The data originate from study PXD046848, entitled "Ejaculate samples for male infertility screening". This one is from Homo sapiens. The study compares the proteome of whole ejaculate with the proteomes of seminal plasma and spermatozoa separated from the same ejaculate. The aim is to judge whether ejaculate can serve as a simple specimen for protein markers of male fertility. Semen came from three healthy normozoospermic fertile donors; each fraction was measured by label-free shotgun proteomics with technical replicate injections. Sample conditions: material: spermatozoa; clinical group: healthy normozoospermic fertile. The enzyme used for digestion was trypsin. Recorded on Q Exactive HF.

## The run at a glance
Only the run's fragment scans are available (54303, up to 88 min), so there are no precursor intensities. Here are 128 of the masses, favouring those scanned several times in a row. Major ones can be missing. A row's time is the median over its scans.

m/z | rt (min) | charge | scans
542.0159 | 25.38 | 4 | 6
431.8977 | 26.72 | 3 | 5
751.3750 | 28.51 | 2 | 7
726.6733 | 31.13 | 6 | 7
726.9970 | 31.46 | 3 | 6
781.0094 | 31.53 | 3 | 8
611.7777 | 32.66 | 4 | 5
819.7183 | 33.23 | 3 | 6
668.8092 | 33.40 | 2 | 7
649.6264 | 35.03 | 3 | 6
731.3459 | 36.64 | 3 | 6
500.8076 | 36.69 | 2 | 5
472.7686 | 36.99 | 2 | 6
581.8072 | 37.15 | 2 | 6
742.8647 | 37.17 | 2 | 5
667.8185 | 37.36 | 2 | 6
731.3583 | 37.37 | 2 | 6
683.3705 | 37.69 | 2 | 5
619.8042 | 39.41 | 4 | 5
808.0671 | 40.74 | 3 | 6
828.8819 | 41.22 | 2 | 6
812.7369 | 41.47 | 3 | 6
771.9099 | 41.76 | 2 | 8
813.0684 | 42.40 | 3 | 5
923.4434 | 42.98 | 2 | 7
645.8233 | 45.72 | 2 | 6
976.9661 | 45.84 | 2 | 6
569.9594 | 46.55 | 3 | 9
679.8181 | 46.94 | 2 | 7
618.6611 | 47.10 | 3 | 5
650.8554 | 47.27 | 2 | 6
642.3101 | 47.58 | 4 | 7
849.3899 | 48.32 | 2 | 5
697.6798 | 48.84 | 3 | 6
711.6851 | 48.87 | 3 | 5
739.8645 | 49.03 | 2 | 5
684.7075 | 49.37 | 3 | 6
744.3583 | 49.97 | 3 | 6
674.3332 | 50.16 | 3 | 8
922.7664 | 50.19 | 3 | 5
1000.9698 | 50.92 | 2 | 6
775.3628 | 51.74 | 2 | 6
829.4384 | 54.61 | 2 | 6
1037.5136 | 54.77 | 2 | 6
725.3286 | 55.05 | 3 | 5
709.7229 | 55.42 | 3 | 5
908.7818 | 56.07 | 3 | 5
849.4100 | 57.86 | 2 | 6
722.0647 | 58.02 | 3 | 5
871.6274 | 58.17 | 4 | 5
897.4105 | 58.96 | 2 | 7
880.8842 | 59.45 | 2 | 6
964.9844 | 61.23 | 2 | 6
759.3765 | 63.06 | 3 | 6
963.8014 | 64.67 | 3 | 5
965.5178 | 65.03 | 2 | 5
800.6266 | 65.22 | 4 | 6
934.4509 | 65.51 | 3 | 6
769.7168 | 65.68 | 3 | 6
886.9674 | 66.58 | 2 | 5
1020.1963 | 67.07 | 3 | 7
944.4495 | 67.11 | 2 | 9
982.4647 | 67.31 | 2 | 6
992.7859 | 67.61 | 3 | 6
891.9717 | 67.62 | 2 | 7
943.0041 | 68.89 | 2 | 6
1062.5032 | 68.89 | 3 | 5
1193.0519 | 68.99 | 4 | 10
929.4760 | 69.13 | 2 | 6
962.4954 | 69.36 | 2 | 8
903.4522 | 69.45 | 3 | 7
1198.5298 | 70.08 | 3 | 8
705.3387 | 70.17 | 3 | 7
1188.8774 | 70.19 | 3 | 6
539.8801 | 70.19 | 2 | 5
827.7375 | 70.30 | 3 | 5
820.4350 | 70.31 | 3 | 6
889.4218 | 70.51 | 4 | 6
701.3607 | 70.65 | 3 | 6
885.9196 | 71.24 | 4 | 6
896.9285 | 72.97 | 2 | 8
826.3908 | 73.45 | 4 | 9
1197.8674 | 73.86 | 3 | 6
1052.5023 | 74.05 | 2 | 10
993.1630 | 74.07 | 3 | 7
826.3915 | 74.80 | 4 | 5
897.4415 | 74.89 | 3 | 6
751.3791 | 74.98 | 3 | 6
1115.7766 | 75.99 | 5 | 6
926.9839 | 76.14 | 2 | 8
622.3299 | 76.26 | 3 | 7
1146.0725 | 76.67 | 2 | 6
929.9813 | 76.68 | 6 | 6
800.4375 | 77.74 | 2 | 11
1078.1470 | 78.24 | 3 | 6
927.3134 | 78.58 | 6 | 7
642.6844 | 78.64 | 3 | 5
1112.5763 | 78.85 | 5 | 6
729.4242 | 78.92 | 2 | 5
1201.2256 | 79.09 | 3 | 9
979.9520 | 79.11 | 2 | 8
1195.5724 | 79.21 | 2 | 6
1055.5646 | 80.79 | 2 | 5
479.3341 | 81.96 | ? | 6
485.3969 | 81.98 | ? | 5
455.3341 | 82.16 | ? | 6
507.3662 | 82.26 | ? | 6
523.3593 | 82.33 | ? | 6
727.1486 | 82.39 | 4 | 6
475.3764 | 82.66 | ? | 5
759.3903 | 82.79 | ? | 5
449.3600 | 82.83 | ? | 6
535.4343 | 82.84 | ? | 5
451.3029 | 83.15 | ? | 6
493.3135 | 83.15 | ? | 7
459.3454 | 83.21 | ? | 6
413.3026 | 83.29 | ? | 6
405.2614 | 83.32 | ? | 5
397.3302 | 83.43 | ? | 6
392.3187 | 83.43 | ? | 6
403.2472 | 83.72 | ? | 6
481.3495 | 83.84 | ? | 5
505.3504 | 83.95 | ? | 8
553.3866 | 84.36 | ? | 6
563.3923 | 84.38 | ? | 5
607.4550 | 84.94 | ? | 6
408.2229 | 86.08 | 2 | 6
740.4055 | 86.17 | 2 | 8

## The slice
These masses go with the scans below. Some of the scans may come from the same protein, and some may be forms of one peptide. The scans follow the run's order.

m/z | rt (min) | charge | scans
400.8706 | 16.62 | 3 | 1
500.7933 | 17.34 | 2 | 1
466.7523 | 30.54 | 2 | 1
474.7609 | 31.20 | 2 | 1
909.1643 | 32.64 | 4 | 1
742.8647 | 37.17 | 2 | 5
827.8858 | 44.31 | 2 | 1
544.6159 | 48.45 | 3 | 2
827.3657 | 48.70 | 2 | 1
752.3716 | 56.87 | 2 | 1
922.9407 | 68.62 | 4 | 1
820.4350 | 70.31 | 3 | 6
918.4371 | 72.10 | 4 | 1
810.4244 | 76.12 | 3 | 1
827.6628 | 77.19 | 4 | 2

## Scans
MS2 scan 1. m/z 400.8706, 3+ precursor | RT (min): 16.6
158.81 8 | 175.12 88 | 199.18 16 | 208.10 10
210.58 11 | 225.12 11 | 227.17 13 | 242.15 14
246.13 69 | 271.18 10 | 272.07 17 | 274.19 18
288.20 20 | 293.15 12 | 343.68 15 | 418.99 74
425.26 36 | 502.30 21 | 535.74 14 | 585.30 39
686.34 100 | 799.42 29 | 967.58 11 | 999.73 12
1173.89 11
Ion assignments: 175.12 (y(1)) | 225.12 (b(2)-17) | 242.15 (b(2)) | 271.18 (y(2)-17) | 288.20 (y(2)) | 293.15 (y(4)^2) | 343.68 (y(5)^2) | 425.26 (y(3)) | 585.30 (y(4)) | 686.34 (y(5)) | 799.42 (y(6))
Rank 1: LQC[Carbamidomethyl]ITC[Carbamidomethyl]HLR
Probability: 0.99
Source protein: Prostate and testis expressed protein 3 (PATE3, B3GLJ2)

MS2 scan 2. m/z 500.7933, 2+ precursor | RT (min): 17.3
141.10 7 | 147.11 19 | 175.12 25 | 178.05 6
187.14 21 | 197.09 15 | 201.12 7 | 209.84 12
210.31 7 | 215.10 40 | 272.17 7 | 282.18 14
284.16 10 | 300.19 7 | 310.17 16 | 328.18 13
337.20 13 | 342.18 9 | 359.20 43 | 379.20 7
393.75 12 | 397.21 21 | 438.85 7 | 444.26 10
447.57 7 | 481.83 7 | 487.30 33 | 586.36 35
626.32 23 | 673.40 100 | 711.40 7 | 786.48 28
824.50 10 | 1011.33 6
Ion assignments: 175.12 (y(1)) | 197.09 (b(2)-18) | 201.12 (internal LS) | 215.10 (b(2)) | 300.19 (a(3)) | 310.17 (b(3)-18) | 328.18 (b(3)) | 337.20 (y(6)^2) | 342.18 (y(3)-17) | 359.20 (y(3)) | 393.75 (y(7)^2) | 397.21 (b(4)-18) | 444.26 (y(8)^2) | 487.30 (y(4)) | 586.36 (y(5)) | 673.40 (y(6)) | 786.48 (y(7))
Rank 1: [Acetyl]-ATLSVKPSR
Probability: 0.99
Source protein: Tektin-2 (TEKT2, Q9UIF3)

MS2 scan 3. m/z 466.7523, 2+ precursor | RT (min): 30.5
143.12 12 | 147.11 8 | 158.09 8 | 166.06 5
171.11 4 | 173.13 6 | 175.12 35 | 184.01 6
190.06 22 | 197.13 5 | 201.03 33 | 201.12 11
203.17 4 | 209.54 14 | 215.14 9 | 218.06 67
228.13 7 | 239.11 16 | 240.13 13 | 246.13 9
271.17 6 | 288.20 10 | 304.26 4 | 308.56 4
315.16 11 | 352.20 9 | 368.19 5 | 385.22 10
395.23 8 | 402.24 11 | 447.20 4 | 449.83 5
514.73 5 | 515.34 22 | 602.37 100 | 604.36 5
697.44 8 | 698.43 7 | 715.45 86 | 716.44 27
Ion assignments: 158.09 (y(1)-17) | 173.13 (internal LS-28) | 175.12 (y(1)) | 190.06 (a(2)) | 201.12 (internal LS) | 218.06 (b(2)) | 271.17 (y(2)-17) | 288.20 (y(2)) | 385.22 (y(3)-17) | 402.24 (y(3)) | 515.34 (y(4)) | 602.37 (y(5)) | 697.44 (y(6)-18) | 698.43 (y(6)-17) | 715.45 (y(6))
Rank 1: GC[Carbamidomethyl]LSLNLR
Probability: 0.99
Source protein: Tektin-2 (TEKT2, Q9UIF3)

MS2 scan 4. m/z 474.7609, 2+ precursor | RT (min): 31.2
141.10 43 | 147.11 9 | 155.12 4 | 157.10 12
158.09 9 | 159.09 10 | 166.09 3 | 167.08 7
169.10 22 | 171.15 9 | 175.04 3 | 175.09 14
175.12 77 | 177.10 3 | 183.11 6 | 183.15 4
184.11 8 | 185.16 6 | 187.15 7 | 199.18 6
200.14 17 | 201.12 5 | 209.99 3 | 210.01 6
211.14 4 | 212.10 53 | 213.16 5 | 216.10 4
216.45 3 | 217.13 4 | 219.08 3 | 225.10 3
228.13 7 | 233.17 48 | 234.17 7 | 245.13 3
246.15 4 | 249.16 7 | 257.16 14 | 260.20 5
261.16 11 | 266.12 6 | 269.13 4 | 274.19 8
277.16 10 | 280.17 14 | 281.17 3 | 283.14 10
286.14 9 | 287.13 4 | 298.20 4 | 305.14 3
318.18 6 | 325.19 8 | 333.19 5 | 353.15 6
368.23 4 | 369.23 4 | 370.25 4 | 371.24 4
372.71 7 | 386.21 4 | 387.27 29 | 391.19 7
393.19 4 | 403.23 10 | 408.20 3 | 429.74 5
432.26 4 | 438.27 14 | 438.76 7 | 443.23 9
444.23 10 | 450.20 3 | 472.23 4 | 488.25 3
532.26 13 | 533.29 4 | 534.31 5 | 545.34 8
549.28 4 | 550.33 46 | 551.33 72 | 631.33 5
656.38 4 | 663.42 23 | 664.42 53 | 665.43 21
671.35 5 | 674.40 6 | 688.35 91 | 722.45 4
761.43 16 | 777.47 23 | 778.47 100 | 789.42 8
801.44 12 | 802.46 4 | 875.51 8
Ion assignments: 158.09 (y(1)-17) | 175.12 (y(1)) | 233.17 (a(2)) | 261.16 (b(2)) | 286.14 (internal GVE) | 287.13 (y(2)-17) | 318.18 (b(3)) | 386.21 (y(3)-17) | 403.23 (y(3)) | 532.26 (y(4)) | 631.33 (y(5)) | 671.35 (y(6)-17) | 688.35 (y(6)) | 801.44 (y(7))
Rank 1: FLGVEVER
Probability: 0.99
Source protein: CKLF-like MARVEL transmembrane domain-containing protein 1 (CMTM1, Q8IZ96)

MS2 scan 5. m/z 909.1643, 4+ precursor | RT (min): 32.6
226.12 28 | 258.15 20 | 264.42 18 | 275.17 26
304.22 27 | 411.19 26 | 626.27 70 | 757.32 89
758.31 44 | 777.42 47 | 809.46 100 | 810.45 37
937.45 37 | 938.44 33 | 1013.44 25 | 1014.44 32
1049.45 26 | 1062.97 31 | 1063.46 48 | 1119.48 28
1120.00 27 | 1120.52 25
Ion assignments: nothing assigned
Rank 1: no confident match

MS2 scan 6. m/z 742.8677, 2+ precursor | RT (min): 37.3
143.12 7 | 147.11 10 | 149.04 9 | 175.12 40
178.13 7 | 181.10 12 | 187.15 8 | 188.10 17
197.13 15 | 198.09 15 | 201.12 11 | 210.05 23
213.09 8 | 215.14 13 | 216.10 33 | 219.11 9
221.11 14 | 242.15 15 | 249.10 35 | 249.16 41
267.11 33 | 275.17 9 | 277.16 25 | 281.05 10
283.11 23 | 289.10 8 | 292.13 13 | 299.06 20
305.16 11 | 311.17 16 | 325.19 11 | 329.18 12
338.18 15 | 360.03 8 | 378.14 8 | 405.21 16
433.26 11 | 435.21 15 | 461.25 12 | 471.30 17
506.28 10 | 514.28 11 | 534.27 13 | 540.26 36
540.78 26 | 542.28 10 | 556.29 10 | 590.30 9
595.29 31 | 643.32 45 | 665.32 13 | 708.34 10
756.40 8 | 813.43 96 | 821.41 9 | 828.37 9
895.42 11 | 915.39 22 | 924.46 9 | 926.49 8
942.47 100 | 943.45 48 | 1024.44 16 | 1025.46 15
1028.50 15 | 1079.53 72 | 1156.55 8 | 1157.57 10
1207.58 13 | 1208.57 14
Ion assignments: 147.11 (y(1)) | 188.10 (a(2)) | 198.09 (b(2)-18) | 216.10 (b(2)) | 275.17 (y(2)) | 311.17 (b(3)-18) | 329.18 (b(3)) | 435.21 (y(3)) | 534.27 (y(4)) | 665.32 (y(5)) | 828.37 (y(6)) | 915.39 (y(7)) | 1028.50 (y(8)) | 1156.55 (y(9))
Rank 1: NTLQISYMVC[Carbamidomethyl]QK
Probability: 0.99
Source protein: Prostate and testis expressed protein 3 (PATE3, B3GLJ2)
Likely also present: IYQHEGISSFFR (2+, m/z 742.37): 175.12 (y(1)) | 277.16 (b(2)) | 405.21 (b(3)) | 556.29 (y(4)) | 643.32 (y(5)) | 756.40 (y(6)) | 813.43 (y(7)) | 942.47 (y(8)) | 1079.53 (y(9))

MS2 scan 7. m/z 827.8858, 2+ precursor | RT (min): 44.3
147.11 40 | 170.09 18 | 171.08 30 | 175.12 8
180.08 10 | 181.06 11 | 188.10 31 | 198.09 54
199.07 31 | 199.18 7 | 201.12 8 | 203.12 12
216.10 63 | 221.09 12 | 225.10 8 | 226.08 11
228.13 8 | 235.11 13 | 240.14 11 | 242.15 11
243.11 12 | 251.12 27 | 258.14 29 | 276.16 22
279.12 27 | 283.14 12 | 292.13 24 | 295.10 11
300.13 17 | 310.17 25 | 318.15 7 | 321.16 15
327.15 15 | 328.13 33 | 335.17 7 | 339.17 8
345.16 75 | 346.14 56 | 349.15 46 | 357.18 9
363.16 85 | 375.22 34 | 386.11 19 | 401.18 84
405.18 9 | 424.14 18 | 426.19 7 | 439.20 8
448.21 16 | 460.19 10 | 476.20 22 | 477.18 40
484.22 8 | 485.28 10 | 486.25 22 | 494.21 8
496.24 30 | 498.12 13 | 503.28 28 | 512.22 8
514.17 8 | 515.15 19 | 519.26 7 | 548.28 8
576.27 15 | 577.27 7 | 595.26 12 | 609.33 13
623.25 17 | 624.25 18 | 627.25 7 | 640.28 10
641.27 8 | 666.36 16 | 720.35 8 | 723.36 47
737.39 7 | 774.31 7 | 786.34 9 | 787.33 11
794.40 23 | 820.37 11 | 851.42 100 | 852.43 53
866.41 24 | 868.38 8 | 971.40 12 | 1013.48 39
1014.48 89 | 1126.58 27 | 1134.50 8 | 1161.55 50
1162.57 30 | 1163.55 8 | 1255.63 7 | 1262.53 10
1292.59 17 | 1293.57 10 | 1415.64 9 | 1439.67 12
Ion assignments: 147.11 (y(1)) | 188.10 (a(2)) | 198.09 (b(2)-18) | 199.07 (b(2)-17) | 216.10 (b(2)) | 221.09 (internal YG) | 228.13 (internal QV) | 235.11 (internal SF) | 251.12 (internal FM-28) | 258.14 (y(2)-18) | 276.16 (y(2)) | 279.12 (internal FM) | 292.13 (internal YQ) | 335.17 (a(3)) | 339.17 (internal QVE-18) | 345.16 (b(3)-18) | 346.14 (b(3)-17) | 349.15 (internal GYQ) | 357.18 (internal QVE) | 363.16 (b(3)) | 375.22 (y(3)) | 448.21 (internal GYQV) | 476.20 (b(4)-18) | 477.18 (b(4)-17) | 485.28 (y(4)-18) | 486.25 (y(4)-17) | 494.21 (b(4)) | 503.28 (y(4)) | 623.25 (b(5)-18) | 624.25 (b(5)-17) | 641.27 (b(5)) | 720.35 (y(12)^2) | 723.36 (y(6)) | 786.34 (b(6)-18) | 794.40 (y(7)) | 851.42 (y(8)) | 971.40 (b(9)-18) | 1014.48 (y(9)) | 1161.55 (y(10)) | 1262.53 (b(11)-18) | 1292.59 (y(11)) | 1439.67 (y(12))
Rank 1: QSFMFYGAGYQVEK
Probability: 0.99
Source protein: Transmembrane protease serine 2 (TMPRSS2, O15393)

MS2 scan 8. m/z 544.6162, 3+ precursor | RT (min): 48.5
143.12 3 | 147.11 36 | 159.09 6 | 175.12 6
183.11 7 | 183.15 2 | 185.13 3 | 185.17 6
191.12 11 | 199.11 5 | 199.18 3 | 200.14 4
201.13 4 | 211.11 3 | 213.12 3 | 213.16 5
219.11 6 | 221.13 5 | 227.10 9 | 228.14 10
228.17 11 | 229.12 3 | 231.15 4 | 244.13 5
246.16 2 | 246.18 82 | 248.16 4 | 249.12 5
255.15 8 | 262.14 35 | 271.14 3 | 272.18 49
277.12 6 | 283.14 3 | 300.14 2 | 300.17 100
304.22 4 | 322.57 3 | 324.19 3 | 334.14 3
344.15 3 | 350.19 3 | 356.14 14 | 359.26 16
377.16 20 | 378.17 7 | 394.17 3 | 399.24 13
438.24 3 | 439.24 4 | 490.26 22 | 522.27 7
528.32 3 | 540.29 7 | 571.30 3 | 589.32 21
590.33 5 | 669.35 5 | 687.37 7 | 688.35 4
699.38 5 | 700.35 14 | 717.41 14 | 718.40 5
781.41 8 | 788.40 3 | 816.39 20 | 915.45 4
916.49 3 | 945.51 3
Ion assignments: 147.11 (y(1)) | 244.13 (y(2)-18) | 262.14 (y(2)) | 350.19 (y(6)-18^2) | 377.16 (y(3)) | 439.24 (b(3)) | 490.26 (y(4)) | 522.27 (b(8)^2) | 540.29 (b(4)) | 571.30 (y(5)-18) | 589.32 (y(5)) | 669.35 (b(5)-18) | 699.38 (y(6)-18) | 700.35 (y(6)-17) | 788.40 (a(6)) | 816.39 (b(6)) | 915.45 (b(7))
Rank 1: KYFTFEVQVLDDK
Probability: 0.99
Source protein: Cilia- and flagella-associated protein 20 (CFAP20, Q9Y6A4)

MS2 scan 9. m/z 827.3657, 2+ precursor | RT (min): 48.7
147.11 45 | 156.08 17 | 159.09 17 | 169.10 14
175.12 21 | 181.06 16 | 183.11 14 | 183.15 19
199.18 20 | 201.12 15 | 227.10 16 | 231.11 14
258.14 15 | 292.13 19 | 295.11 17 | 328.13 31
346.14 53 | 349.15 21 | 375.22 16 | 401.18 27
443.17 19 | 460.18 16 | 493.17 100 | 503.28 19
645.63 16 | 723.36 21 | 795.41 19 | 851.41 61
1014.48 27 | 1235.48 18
Against scan 7, this peptide measures about 1.04 Da lighter. Recurring here: scan 7's y(1), y(3), y(4), y(6), y(8) and y(9). Moved by the same mass: that scan's b(4) to 493.17.
Ion assignments: 147.11 (y(1)) | 181.06 (b(2)-18) | 258.14 (y(2)-18) | 292.13 (internal YQ) | 295.11 (internal FM[Oxidation]) | 328.13 (b(3)-18) | 346.14 (b(3)) | 349.15 (internal GYQ) | 375.22 (y(3)) | 493.17 (b(4)) | 503.28 (y(4)) | 723.36 (y(6)) | 851.41 (y(8)) | 1014.48 (y(9))
Rank 1: [Gln->pyro-Glu]-QSFM[Oxidation]FYGAGYQVEK
Probability: 0.99
Source protein: Transmembrane protease serine 2 (TMPRSS2, O15393)

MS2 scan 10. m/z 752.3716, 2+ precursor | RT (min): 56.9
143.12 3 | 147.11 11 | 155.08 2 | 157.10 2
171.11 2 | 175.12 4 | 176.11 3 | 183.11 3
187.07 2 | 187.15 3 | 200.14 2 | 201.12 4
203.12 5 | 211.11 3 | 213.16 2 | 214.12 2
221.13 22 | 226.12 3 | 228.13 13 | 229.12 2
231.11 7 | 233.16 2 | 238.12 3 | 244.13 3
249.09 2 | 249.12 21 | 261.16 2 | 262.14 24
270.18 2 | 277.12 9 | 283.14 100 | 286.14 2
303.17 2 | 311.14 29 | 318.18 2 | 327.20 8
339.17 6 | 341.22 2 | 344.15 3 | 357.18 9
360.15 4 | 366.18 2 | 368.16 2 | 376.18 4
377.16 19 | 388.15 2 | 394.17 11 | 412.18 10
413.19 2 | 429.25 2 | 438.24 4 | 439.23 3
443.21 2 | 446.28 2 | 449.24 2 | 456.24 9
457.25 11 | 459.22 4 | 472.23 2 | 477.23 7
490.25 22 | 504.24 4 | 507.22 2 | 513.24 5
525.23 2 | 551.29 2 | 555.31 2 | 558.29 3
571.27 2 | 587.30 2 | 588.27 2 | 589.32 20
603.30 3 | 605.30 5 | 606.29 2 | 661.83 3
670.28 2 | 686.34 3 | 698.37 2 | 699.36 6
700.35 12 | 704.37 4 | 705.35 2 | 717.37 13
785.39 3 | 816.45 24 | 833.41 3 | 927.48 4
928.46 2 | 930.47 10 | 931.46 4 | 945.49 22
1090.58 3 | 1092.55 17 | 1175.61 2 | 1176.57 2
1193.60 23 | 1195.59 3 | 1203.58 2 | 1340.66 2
Compared with scan 8, the neutral mass is about 128.10 Da lighter. Shared peaks include that scan's y(1), y(2), y(3), y(4) and y(5). Moved by the same mass: scan 8's b(3) to 311.14 (b(2) here), b(4) to 412.18 (b(3) here).
Ion assignments: 147.11 (y(1)) | 200.14 (internal VQ-28) | 201.12 (internal EV-28) | 211.11 (internal EV-18) | 213.16 (internal VL) | 221.13 (internal FT-28) | 228.13 (internal VQ) | 229.12 (internal EV) | 231.11 (internal FT-18) | 244.13 (y(2)-18) | 249.12 (internal FT) | 262.14 (y(2)) | 283.14 (a(2)) | 311.14 (b(2)) | 327.20 (internal VQV) | 339.17 (internal EVQ-18) | 357.18 (internal EVQ) | 376.18 (internal FEV) | 377.16 (y(3)) | 394.17 (b(3)-18) | 412.18 (b(3)) | 443.21 (internal VLDD) | 456.24 (internal EVQV) | 472.23 (y(4)-18) | 477.23 (internal TFEV) | 490.25 (y(4)) | 504.24 (internal FEVQ) | 525.23 (internal FTFE) | 589.32 (y(5)) | 661.83 (y(11)-18^2) | 670.28 (b(5)-18) | 699.36 (y(6)-18) | 700.35 (y(6)-17) | 717.37 (y(6)) | 816.45 (y(7)) | 927.48 (y(8)-18) | 928.46 (y(8)-17) | 945.49 (y(8)) | 1092.55 (y(9)) | 1176.57 (y(10)-17) | 1193.60 (y(10)) | 1340.66 (y(11))
Rank 1: YFTFEVQVLDDK
Probability: 0.99
Source protein: Cilia- and flagella-associated protein 20 (CFAP20, Q9Y6A4)

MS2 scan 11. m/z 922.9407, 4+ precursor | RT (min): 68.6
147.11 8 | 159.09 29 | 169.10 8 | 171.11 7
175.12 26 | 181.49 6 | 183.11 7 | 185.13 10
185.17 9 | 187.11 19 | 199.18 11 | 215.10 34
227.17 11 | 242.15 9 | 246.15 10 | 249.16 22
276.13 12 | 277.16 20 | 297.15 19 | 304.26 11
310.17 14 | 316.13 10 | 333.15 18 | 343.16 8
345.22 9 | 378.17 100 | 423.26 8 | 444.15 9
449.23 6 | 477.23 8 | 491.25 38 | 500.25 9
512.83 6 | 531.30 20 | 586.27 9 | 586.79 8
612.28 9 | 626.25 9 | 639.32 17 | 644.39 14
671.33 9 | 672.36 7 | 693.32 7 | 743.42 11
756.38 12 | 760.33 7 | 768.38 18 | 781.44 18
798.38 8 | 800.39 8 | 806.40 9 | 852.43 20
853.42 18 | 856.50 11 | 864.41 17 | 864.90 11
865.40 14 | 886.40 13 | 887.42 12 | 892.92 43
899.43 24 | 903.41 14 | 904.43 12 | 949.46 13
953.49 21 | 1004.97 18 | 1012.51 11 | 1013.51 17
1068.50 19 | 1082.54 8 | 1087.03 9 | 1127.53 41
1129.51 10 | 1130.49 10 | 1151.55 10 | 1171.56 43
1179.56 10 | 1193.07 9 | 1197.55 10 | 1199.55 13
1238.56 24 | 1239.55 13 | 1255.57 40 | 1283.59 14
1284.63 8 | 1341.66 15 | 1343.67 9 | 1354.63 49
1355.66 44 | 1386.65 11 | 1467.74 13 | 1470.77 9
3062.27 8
Ion assignments: 159.09 (imm(W)) | 175.12 (y(1)) | 185.13 (b(2)) | 242.15 (b(3)) | 246.15 (y(2)) | 297.15 (internal PAQ) | 345.22 (y(3)) | 444.15 (internal GPC[Carbamidomethyl]E) | 531.30 (y(4)) | 612.28 (internal PAQWE) | 644.39 (y(5)) | 671.33 (y(12)^2) | 756.38 (b(8)) | 781.44 (y(6)) | 864.41 (y(15)^2) | 886.40 (b(9)-17) | 892.92 (y(16)^2) | 903.41 (b(9)) | 949.46 (y(17)^2) | 953.49 (y(8)) | 1004.97 (y(18)-17^2) | 1087.03 (y(19)^2) | 1151.55 (y(20)^2) | 1171.56 (y(10)) | 1199.55 (b(12)) | 1284.63 (y(11)) | 1341.66 (y(12))
Rank 1: IAGTNAEVM[Oxidation]PAQWEFQIGPC[Carbamidomethyl]EGISMGDHLWVAR as its M+2 isotope
Probability: 0.85
Not ruled out: IAGTNAEVMPAQW[Oxidation]EFQIGPC[Carbamidomethyl]EGISMGDHLWVAR as its M+2 isotope [0.10]
Localization is not certain.
Source protein: Glutamine synthetase (GLUL, P15104)

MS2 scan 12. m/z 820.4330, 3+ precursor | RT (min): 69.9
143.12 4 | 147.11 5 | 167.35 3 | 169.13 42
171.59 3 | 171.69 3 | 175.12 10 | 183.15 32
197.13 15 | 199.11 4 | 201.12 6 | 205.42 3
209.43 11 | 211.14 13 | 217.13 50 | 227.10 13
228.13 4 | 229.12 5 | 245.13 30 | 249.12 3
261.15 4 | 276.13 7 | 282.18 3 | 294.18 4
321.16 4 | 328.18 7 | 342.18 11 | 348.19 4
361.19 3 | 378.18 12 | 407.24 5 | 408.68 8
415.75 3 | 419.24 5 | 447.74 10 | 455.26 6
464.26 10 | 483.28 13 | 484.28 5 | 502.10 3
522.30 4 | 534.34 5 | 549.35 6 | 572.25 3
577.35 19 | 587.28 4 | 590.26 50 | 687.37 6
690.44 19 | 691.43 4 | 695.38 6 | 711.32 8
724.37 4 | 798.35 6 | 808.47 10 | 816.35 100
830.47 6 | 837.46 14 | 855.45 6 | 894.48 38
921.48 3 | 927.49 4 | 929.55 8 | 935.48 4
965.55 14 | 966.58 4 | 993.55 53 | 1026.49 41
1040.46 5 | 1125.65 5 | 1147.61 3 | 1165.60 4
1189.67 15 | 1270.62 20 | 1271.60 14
Ion assignments: 143.12 (a(2)) | 147.11 (y(1)) | 169.13 (internal VP-28) | 183.15 (internal PI-28) | 197.13 (internal VP) | 199.11 (internal PE-28) | 211.14 (internal PI) | 217.13 (internal PF-28) | 227.10 (internal PE) | 245.13 (internal PF) | 294.18 (internal PVP) | 321.16 (y(2)) | 342.18 (internal PFP) | 378.18 (y(3)) | 407.24 (b(4)) | 408.68 (y(7)^2) | 419.24 (b(8)^2) | 447.74 (b(9)^2) | 464.26 (b(5)) | 549.35 (a(6)) | 572.25 (y(5)-18) | 577.35 (b(6)) | 587.28 (y(10)^2) | 590.26 (y(5)) | 690.44 (b(7)) | 798.35 (y(7)-18) | 816.35 (y(7)) | 837.46 (b(8)) | 894.48 (b(9)) | 929.55 (b(10)-64) | 965.55 (a(10)) | 993.55 (b(10)) | 1026.49 (y(9)) | 1189.67 (b(12)) | 1270.62 (y(11))
Rank 1: AVVHGILM[Oxidation]GVPVPFPIPEPDGC[Propionamide]K
Probability: 0.90
Source protein: NPC intracellular cholesterol transporter 2 (NPC2, P61916)

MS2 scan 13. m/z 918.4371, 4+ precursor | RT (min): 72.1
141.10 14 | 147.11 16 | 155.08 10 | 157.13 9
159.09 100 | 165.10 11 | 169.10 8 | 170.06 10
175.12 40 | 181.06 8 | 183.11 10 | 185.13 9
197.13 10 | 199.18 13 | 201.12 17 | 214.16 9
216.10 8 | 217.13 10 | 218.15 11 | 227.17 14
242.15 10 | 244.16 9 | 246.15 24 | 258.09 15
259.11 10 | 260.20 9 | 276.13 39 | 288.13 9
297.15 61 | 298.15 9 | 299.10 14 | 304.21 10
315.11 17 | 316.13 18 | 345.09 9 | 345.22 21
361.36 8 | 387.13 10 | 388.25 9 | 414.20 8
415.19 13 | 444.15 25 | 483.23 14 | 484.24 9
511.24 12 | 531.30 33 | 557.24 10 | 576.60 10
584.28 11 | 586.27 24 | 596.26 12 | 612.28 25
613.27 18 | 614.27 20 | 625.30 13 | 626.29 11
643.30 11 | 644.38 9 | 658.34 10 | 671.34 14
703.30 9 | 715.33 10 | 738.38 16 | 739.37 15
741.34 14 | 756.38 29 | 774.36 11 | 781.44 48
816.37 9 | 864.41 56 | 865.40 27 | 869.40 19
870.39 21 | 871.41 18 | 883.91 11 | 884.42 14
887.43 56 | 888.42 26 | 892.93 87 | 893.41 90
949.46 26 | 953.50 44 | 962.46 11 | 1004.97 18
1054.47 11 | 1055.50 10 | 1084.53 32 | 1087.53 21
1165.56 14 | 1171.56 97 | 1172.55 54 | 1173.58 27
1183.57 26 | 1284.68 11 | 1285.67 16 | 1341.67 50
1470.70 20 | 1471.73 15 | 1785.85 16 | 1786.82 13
Ion assignments: 141.10 (internal PA-28) | 155.08 (internal GP) | 157.13 (a(2)) | 159.09 (imm(W)) | 169.10 (internal PA) | 175.12 (y(1)) | 183.11 (internal IS-18) | 185.13 (b(2)) | 201.12 (internal IS) | 214.16 (a(3)) | 242.15 (b(3)) | 246.15 (y(2)) | 258.09 (internal PC[Carbamidomethyl]) | 276.13 (internal FQ) | 288.13 (internal WE-28) | 297.15 (internal PAQ) | 315.11 (internal GPC[Carbamidomethyl]) | 316.13 (internal WE) | 345.22 (y(3)) | 387.13 (internal PC[Carbamidomethyl]E) | 444.15 (internal GPC[Carbamidomethyl]E) | 531.30 (y(4)) | 576.60 (y(15)^3) | 612.28 (internal PAQWE) | 644.38 (y(5)) | 671.34 (y(12)^2) | 738.38 (b(8)-18) | 739.37 (b(8)-17) | 756.38 (b(8)) | 781.44 (y(6)) | 864.41 (y(15)^2) | 870.39 (b(9)-17) | 883.91 (y(16)-18^2) | 884.42 (y(16)-18^2 isotope) | 887.43 (b(9)) | 892.93 (y(16)^2) | 949.46 (y(17)^2) | 953.50 (y(8)) | 1004.97 (y(18)-17^2) | 1084.53 (y(9)) | 1165.56 (b(12)-18) | 1171.56 (y(10)) | 1183.57 (b(12)) | 1341.67 (y(12)) | 1470.70 (y(13))
Rank 1: IAGTNAEVMPAQWEFQIGPC[Carbamidomethyl]EGISMGDHLWVAR
Probability: 0.99
Source protein: Glutamine synthetase (GLUL, P15104)

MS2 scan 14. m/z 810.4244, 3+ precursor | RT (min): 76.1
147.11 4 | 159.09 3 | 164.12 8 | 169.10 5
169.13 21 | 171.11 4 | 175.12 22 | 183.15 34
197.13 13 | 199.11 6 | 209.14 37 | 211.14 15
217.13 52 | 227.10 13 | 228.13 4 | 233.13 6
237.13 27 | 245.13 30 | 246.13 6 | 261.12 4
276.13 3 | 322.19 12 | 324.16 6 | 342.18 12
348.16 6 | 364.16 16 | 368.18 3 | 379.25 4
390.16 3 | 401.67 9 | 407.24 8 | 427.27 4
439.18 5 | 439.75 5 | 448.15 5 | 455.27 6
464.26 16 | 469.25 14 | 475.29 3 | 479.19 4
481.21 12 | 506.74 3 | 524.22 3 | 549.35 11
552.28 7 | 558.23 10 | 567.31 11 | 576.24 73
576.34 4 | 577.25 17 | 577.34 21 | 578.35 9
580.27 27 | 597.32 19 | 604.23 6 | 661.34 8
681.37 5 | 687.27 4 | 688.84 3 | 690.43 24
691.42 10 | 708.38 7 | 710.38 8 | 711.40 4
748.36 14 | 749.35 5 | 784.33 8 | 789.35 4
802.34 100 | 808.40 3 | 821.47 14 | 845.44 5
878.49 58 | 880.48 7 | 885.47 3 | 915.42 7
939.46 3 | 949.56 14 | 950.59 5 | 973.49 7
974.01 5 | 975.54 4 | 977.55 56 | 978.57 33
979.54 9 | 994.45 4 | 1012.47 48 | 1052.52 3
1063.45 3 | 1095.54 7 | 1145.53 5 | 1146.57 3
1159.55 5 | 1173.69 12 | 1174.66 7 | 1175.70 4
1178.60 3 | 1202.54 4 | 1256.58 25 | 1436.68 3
Relative to scan 12, the neutral mass is about 30.03 Da lighter. The peaks in common include scan 12's b(4), b(5), b(6), b(7) and y(1).
Ion assignments: 147.11 (y(1)) | 169.13 (internal VP-28) | 171.11 (b(2)) | 183.15 (internal PI-28) | 197.13 (internal VP) | 199.11 (internal PE-28) | 209.14 (internal VH-28) | 211.14 (internal PI) | 227.10 (internal PE) | 237.13 (internal VH) | 245.13 (internal LM) | 324.16 (internal PEP) | 342.18 (internal PFP) | 364.16 (y(3)) | 401.67 (y(7)^2) | 407.24 (b(4)) | 439.18 (internal PEPD) | 439.75 (b(9)^2) | 464.26 (b(5)) | 479.19 (y(4)) | 506.74 (y(9)^2) | 549.35 (a(6)) | 558.23 (y(5)-18) | 576.24 (y(5)) | 577.34 (b(6)) | 580.27 (y(10)^2) | 687.27 (y(6)-18) | 690.43 (b(7)) | 784.33 (y(7)-18) | 802.34 (y(7)) | 821.47 (b(8)) | 878.49 (b(9)) | 915.42 (y(8)) | 949.56 (a(10)) | 977.55 (b(10)) | 994.45 (y(9)-18) | 1012.47 (y(9)) | 1159.55 (y(10)) | 1173.69 (b(12)) | 1256.58 (y(11))
Rank 1: AVVHGILMGVPVPFPIPEPDGC[Carbamidomethyl]K
Probability: 0.90
Source protein: NPC intracellular cholesterol transporter 2 (NPC2, P61916)

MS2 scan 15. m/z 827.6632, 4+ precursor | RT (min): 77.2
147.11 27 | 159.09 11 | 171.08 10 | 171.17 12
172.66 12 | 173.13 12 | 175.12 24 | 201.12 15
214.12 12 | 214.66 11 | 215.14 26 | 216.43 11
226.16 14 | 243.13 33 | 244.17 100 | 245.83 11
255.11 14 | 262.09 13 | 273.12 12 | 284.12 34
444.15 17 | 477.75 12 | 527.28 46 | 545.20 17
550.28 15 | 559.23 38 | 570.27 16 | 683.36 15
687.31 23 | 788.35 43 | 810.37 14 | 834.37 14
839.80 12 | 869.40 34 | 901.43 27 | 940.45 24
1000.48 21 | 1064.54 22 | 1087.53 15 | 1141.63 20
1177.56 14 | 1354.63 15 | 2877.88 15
Ion assignments: 147.11 (y(1)) | 173.13 (internal SL-28) | 201.12 (internal SL) | 214.12 (internal NV) | 215.14 (b(2)) | 243.13 (internal LE) | 244.17 (y(2)) | 262.09 (internal TC[Carbamidomethyl]) | 284.12 (internal PAD) | 444.15 (internal C[Carbamidomethyl]PAD) | 527.28 (y(5)) | 559.23 (b(5)) | 687.31 (y(6)) | 788.35 (y(7)) | 869.40 (b(8)-18) | 901.43 (y(8)) | 1000.48 (b(9))
Rank 1: ITDNDIQSLVLEIEGTNVSTTYITC[Carbamidomethyl]PADPK
Probability: 0.90
Source protein: Cilia- and flagella-associated protein 20 (CFAP20, Q9Y6A4)

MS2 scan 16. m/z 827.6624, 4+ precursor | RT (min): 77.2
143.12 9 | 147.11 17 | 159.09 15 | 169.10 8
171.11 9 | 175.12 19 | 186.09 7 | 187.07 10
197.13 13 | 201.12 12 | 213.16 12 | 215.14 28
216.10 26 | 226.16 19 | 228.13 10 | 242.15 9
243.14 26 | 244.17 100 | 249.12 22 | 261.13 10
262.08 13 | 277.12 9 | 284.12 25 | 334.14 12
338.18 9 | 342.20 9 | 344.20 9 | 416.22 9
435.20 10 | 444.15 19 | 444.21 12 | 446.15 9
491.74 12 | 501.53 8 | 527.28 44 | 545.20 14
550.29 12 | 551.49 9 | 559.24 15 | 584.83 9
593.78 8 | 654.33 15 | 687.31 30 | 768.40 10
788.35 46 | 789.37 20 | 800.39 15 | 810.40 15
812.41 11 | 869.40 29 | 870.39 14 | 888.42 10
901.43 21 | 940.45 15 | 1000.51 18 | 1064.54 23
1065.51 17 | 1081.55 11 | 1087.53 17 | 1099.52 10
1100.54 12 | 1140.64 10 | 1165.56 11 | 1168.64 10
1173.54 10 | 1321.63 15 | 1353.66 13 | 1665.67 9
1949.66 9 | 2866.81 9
Same precursor as scan 15 and at about the same time. The peaks in common include that scan's b(2), b(5), y(1), y(2), y(5), y(6), y(7) and y(8).
Ion assignments: 147.11 (y(1)) | 197.13 (b(2)-18) | 215.14 (b(2)) | 226.16 (y(2)-18) | 244.17 (y(2)) | 284.12 (internal PAD) | 342.20 (internal VLE) | 444.15 (internal C[Carbamidomethyl]PAD) | 444.21 (b(4)) | 446.15 (internal TDND) | 527.28 (y(5)) | 559.24 (b(5)) | 687.31 (y(6)) | 788.35 (y(7)) | 800.39 (b(7)) | 869.40 (b(8)-18) | 870.39 (b(8)-17) | 901.43 (y(8)) | 1000.51 (b(9)) | 1081.55 (b(10)-18) | 1165.56 (y(10))
Rank 1: ITDNDIQSLVLEIEGTNVSTTYITC[Carbamidomethyl]PADPK
Probability: 0.90
Source protein: Cilia- and flagella-associated protein 20 (CFAP20, Q9Y6A4)

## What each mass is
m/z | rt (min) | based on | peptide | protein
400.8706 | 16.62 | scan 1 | LQC[Carbamidomethyl]ITC[Carbamidomethyl]HLR | PATE3
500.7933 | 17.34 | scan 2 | [Acetyl]-ATLSVKPSR | TEKT2
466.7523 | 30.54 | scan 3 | GC[Carbamidomethyl]LSLNLR | TEKT2
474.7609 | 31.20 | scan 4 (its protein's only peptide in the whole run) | FLGVEVER | CMTM1 (rests on one peptide)
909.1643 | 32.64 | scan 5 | unlabelled | -
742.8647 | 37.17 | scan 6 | NTLQISYMVC[Carbamidomethyl]QK | PATE3
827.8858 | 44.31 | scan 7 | QSFMFYGAGYQVEK | TMPRSS2
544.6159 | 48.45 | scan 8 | KYFTFEVQVLDDK | CFAP20
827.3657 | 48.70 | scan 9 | [Gln->pyro-Glu]-QSFM[Oxidation]FYGAGYQVEK | TMPRSS2
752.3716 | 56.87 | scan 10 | YFTFEVQVLDDK | CFAP20
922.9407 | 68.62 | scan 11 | IAGTNAEVM[Oxidation]PAQWEFQIGPC[Carbamidomethyl]EGISMGDHLWVAR as its M+2 isotope (site uncertain) | GLUL
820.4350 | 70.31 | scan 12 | AVVHGILM[Oxidation]GVPVPFPIPEPDGC[Propionamide]K | NPC2
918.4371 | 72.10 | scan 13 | IAGTNAEVMPAQWEFQIGPC[Carbamidomethyl]EGISMGDHLWVAR | GLUL
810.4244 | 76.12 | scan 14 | AVVHGILMGVPVPFPIPEPDGC[Carbamidomethyl]K | NPC2
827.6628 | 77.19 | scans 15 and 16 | ITDNDIQSLVLEIEGTNVSTTYITC[Carbamidomethyl]PADPK | CFAP20

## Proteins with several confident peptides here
- Scans 1 and 6: 2 peptides of Prostate and testis expressed protein 3 (PATE3, B3GLJ2). These scans cover residues 21-29 and 59-70 of its 98 residues.
- Scans 2 and 3: 2 peptides of Tektin-2 (TEKT2, Q9UIF3). These scans cover residues 2-10 and 188-195 of its 430 residues.
- Scans 8, 10, 15 and 16: 3 peptides of Cilia- and flagella-associated protein 20 (CFAP20, Q9Y6A4). These scans cover residues 37-66 and 85-97 of its 193 residues.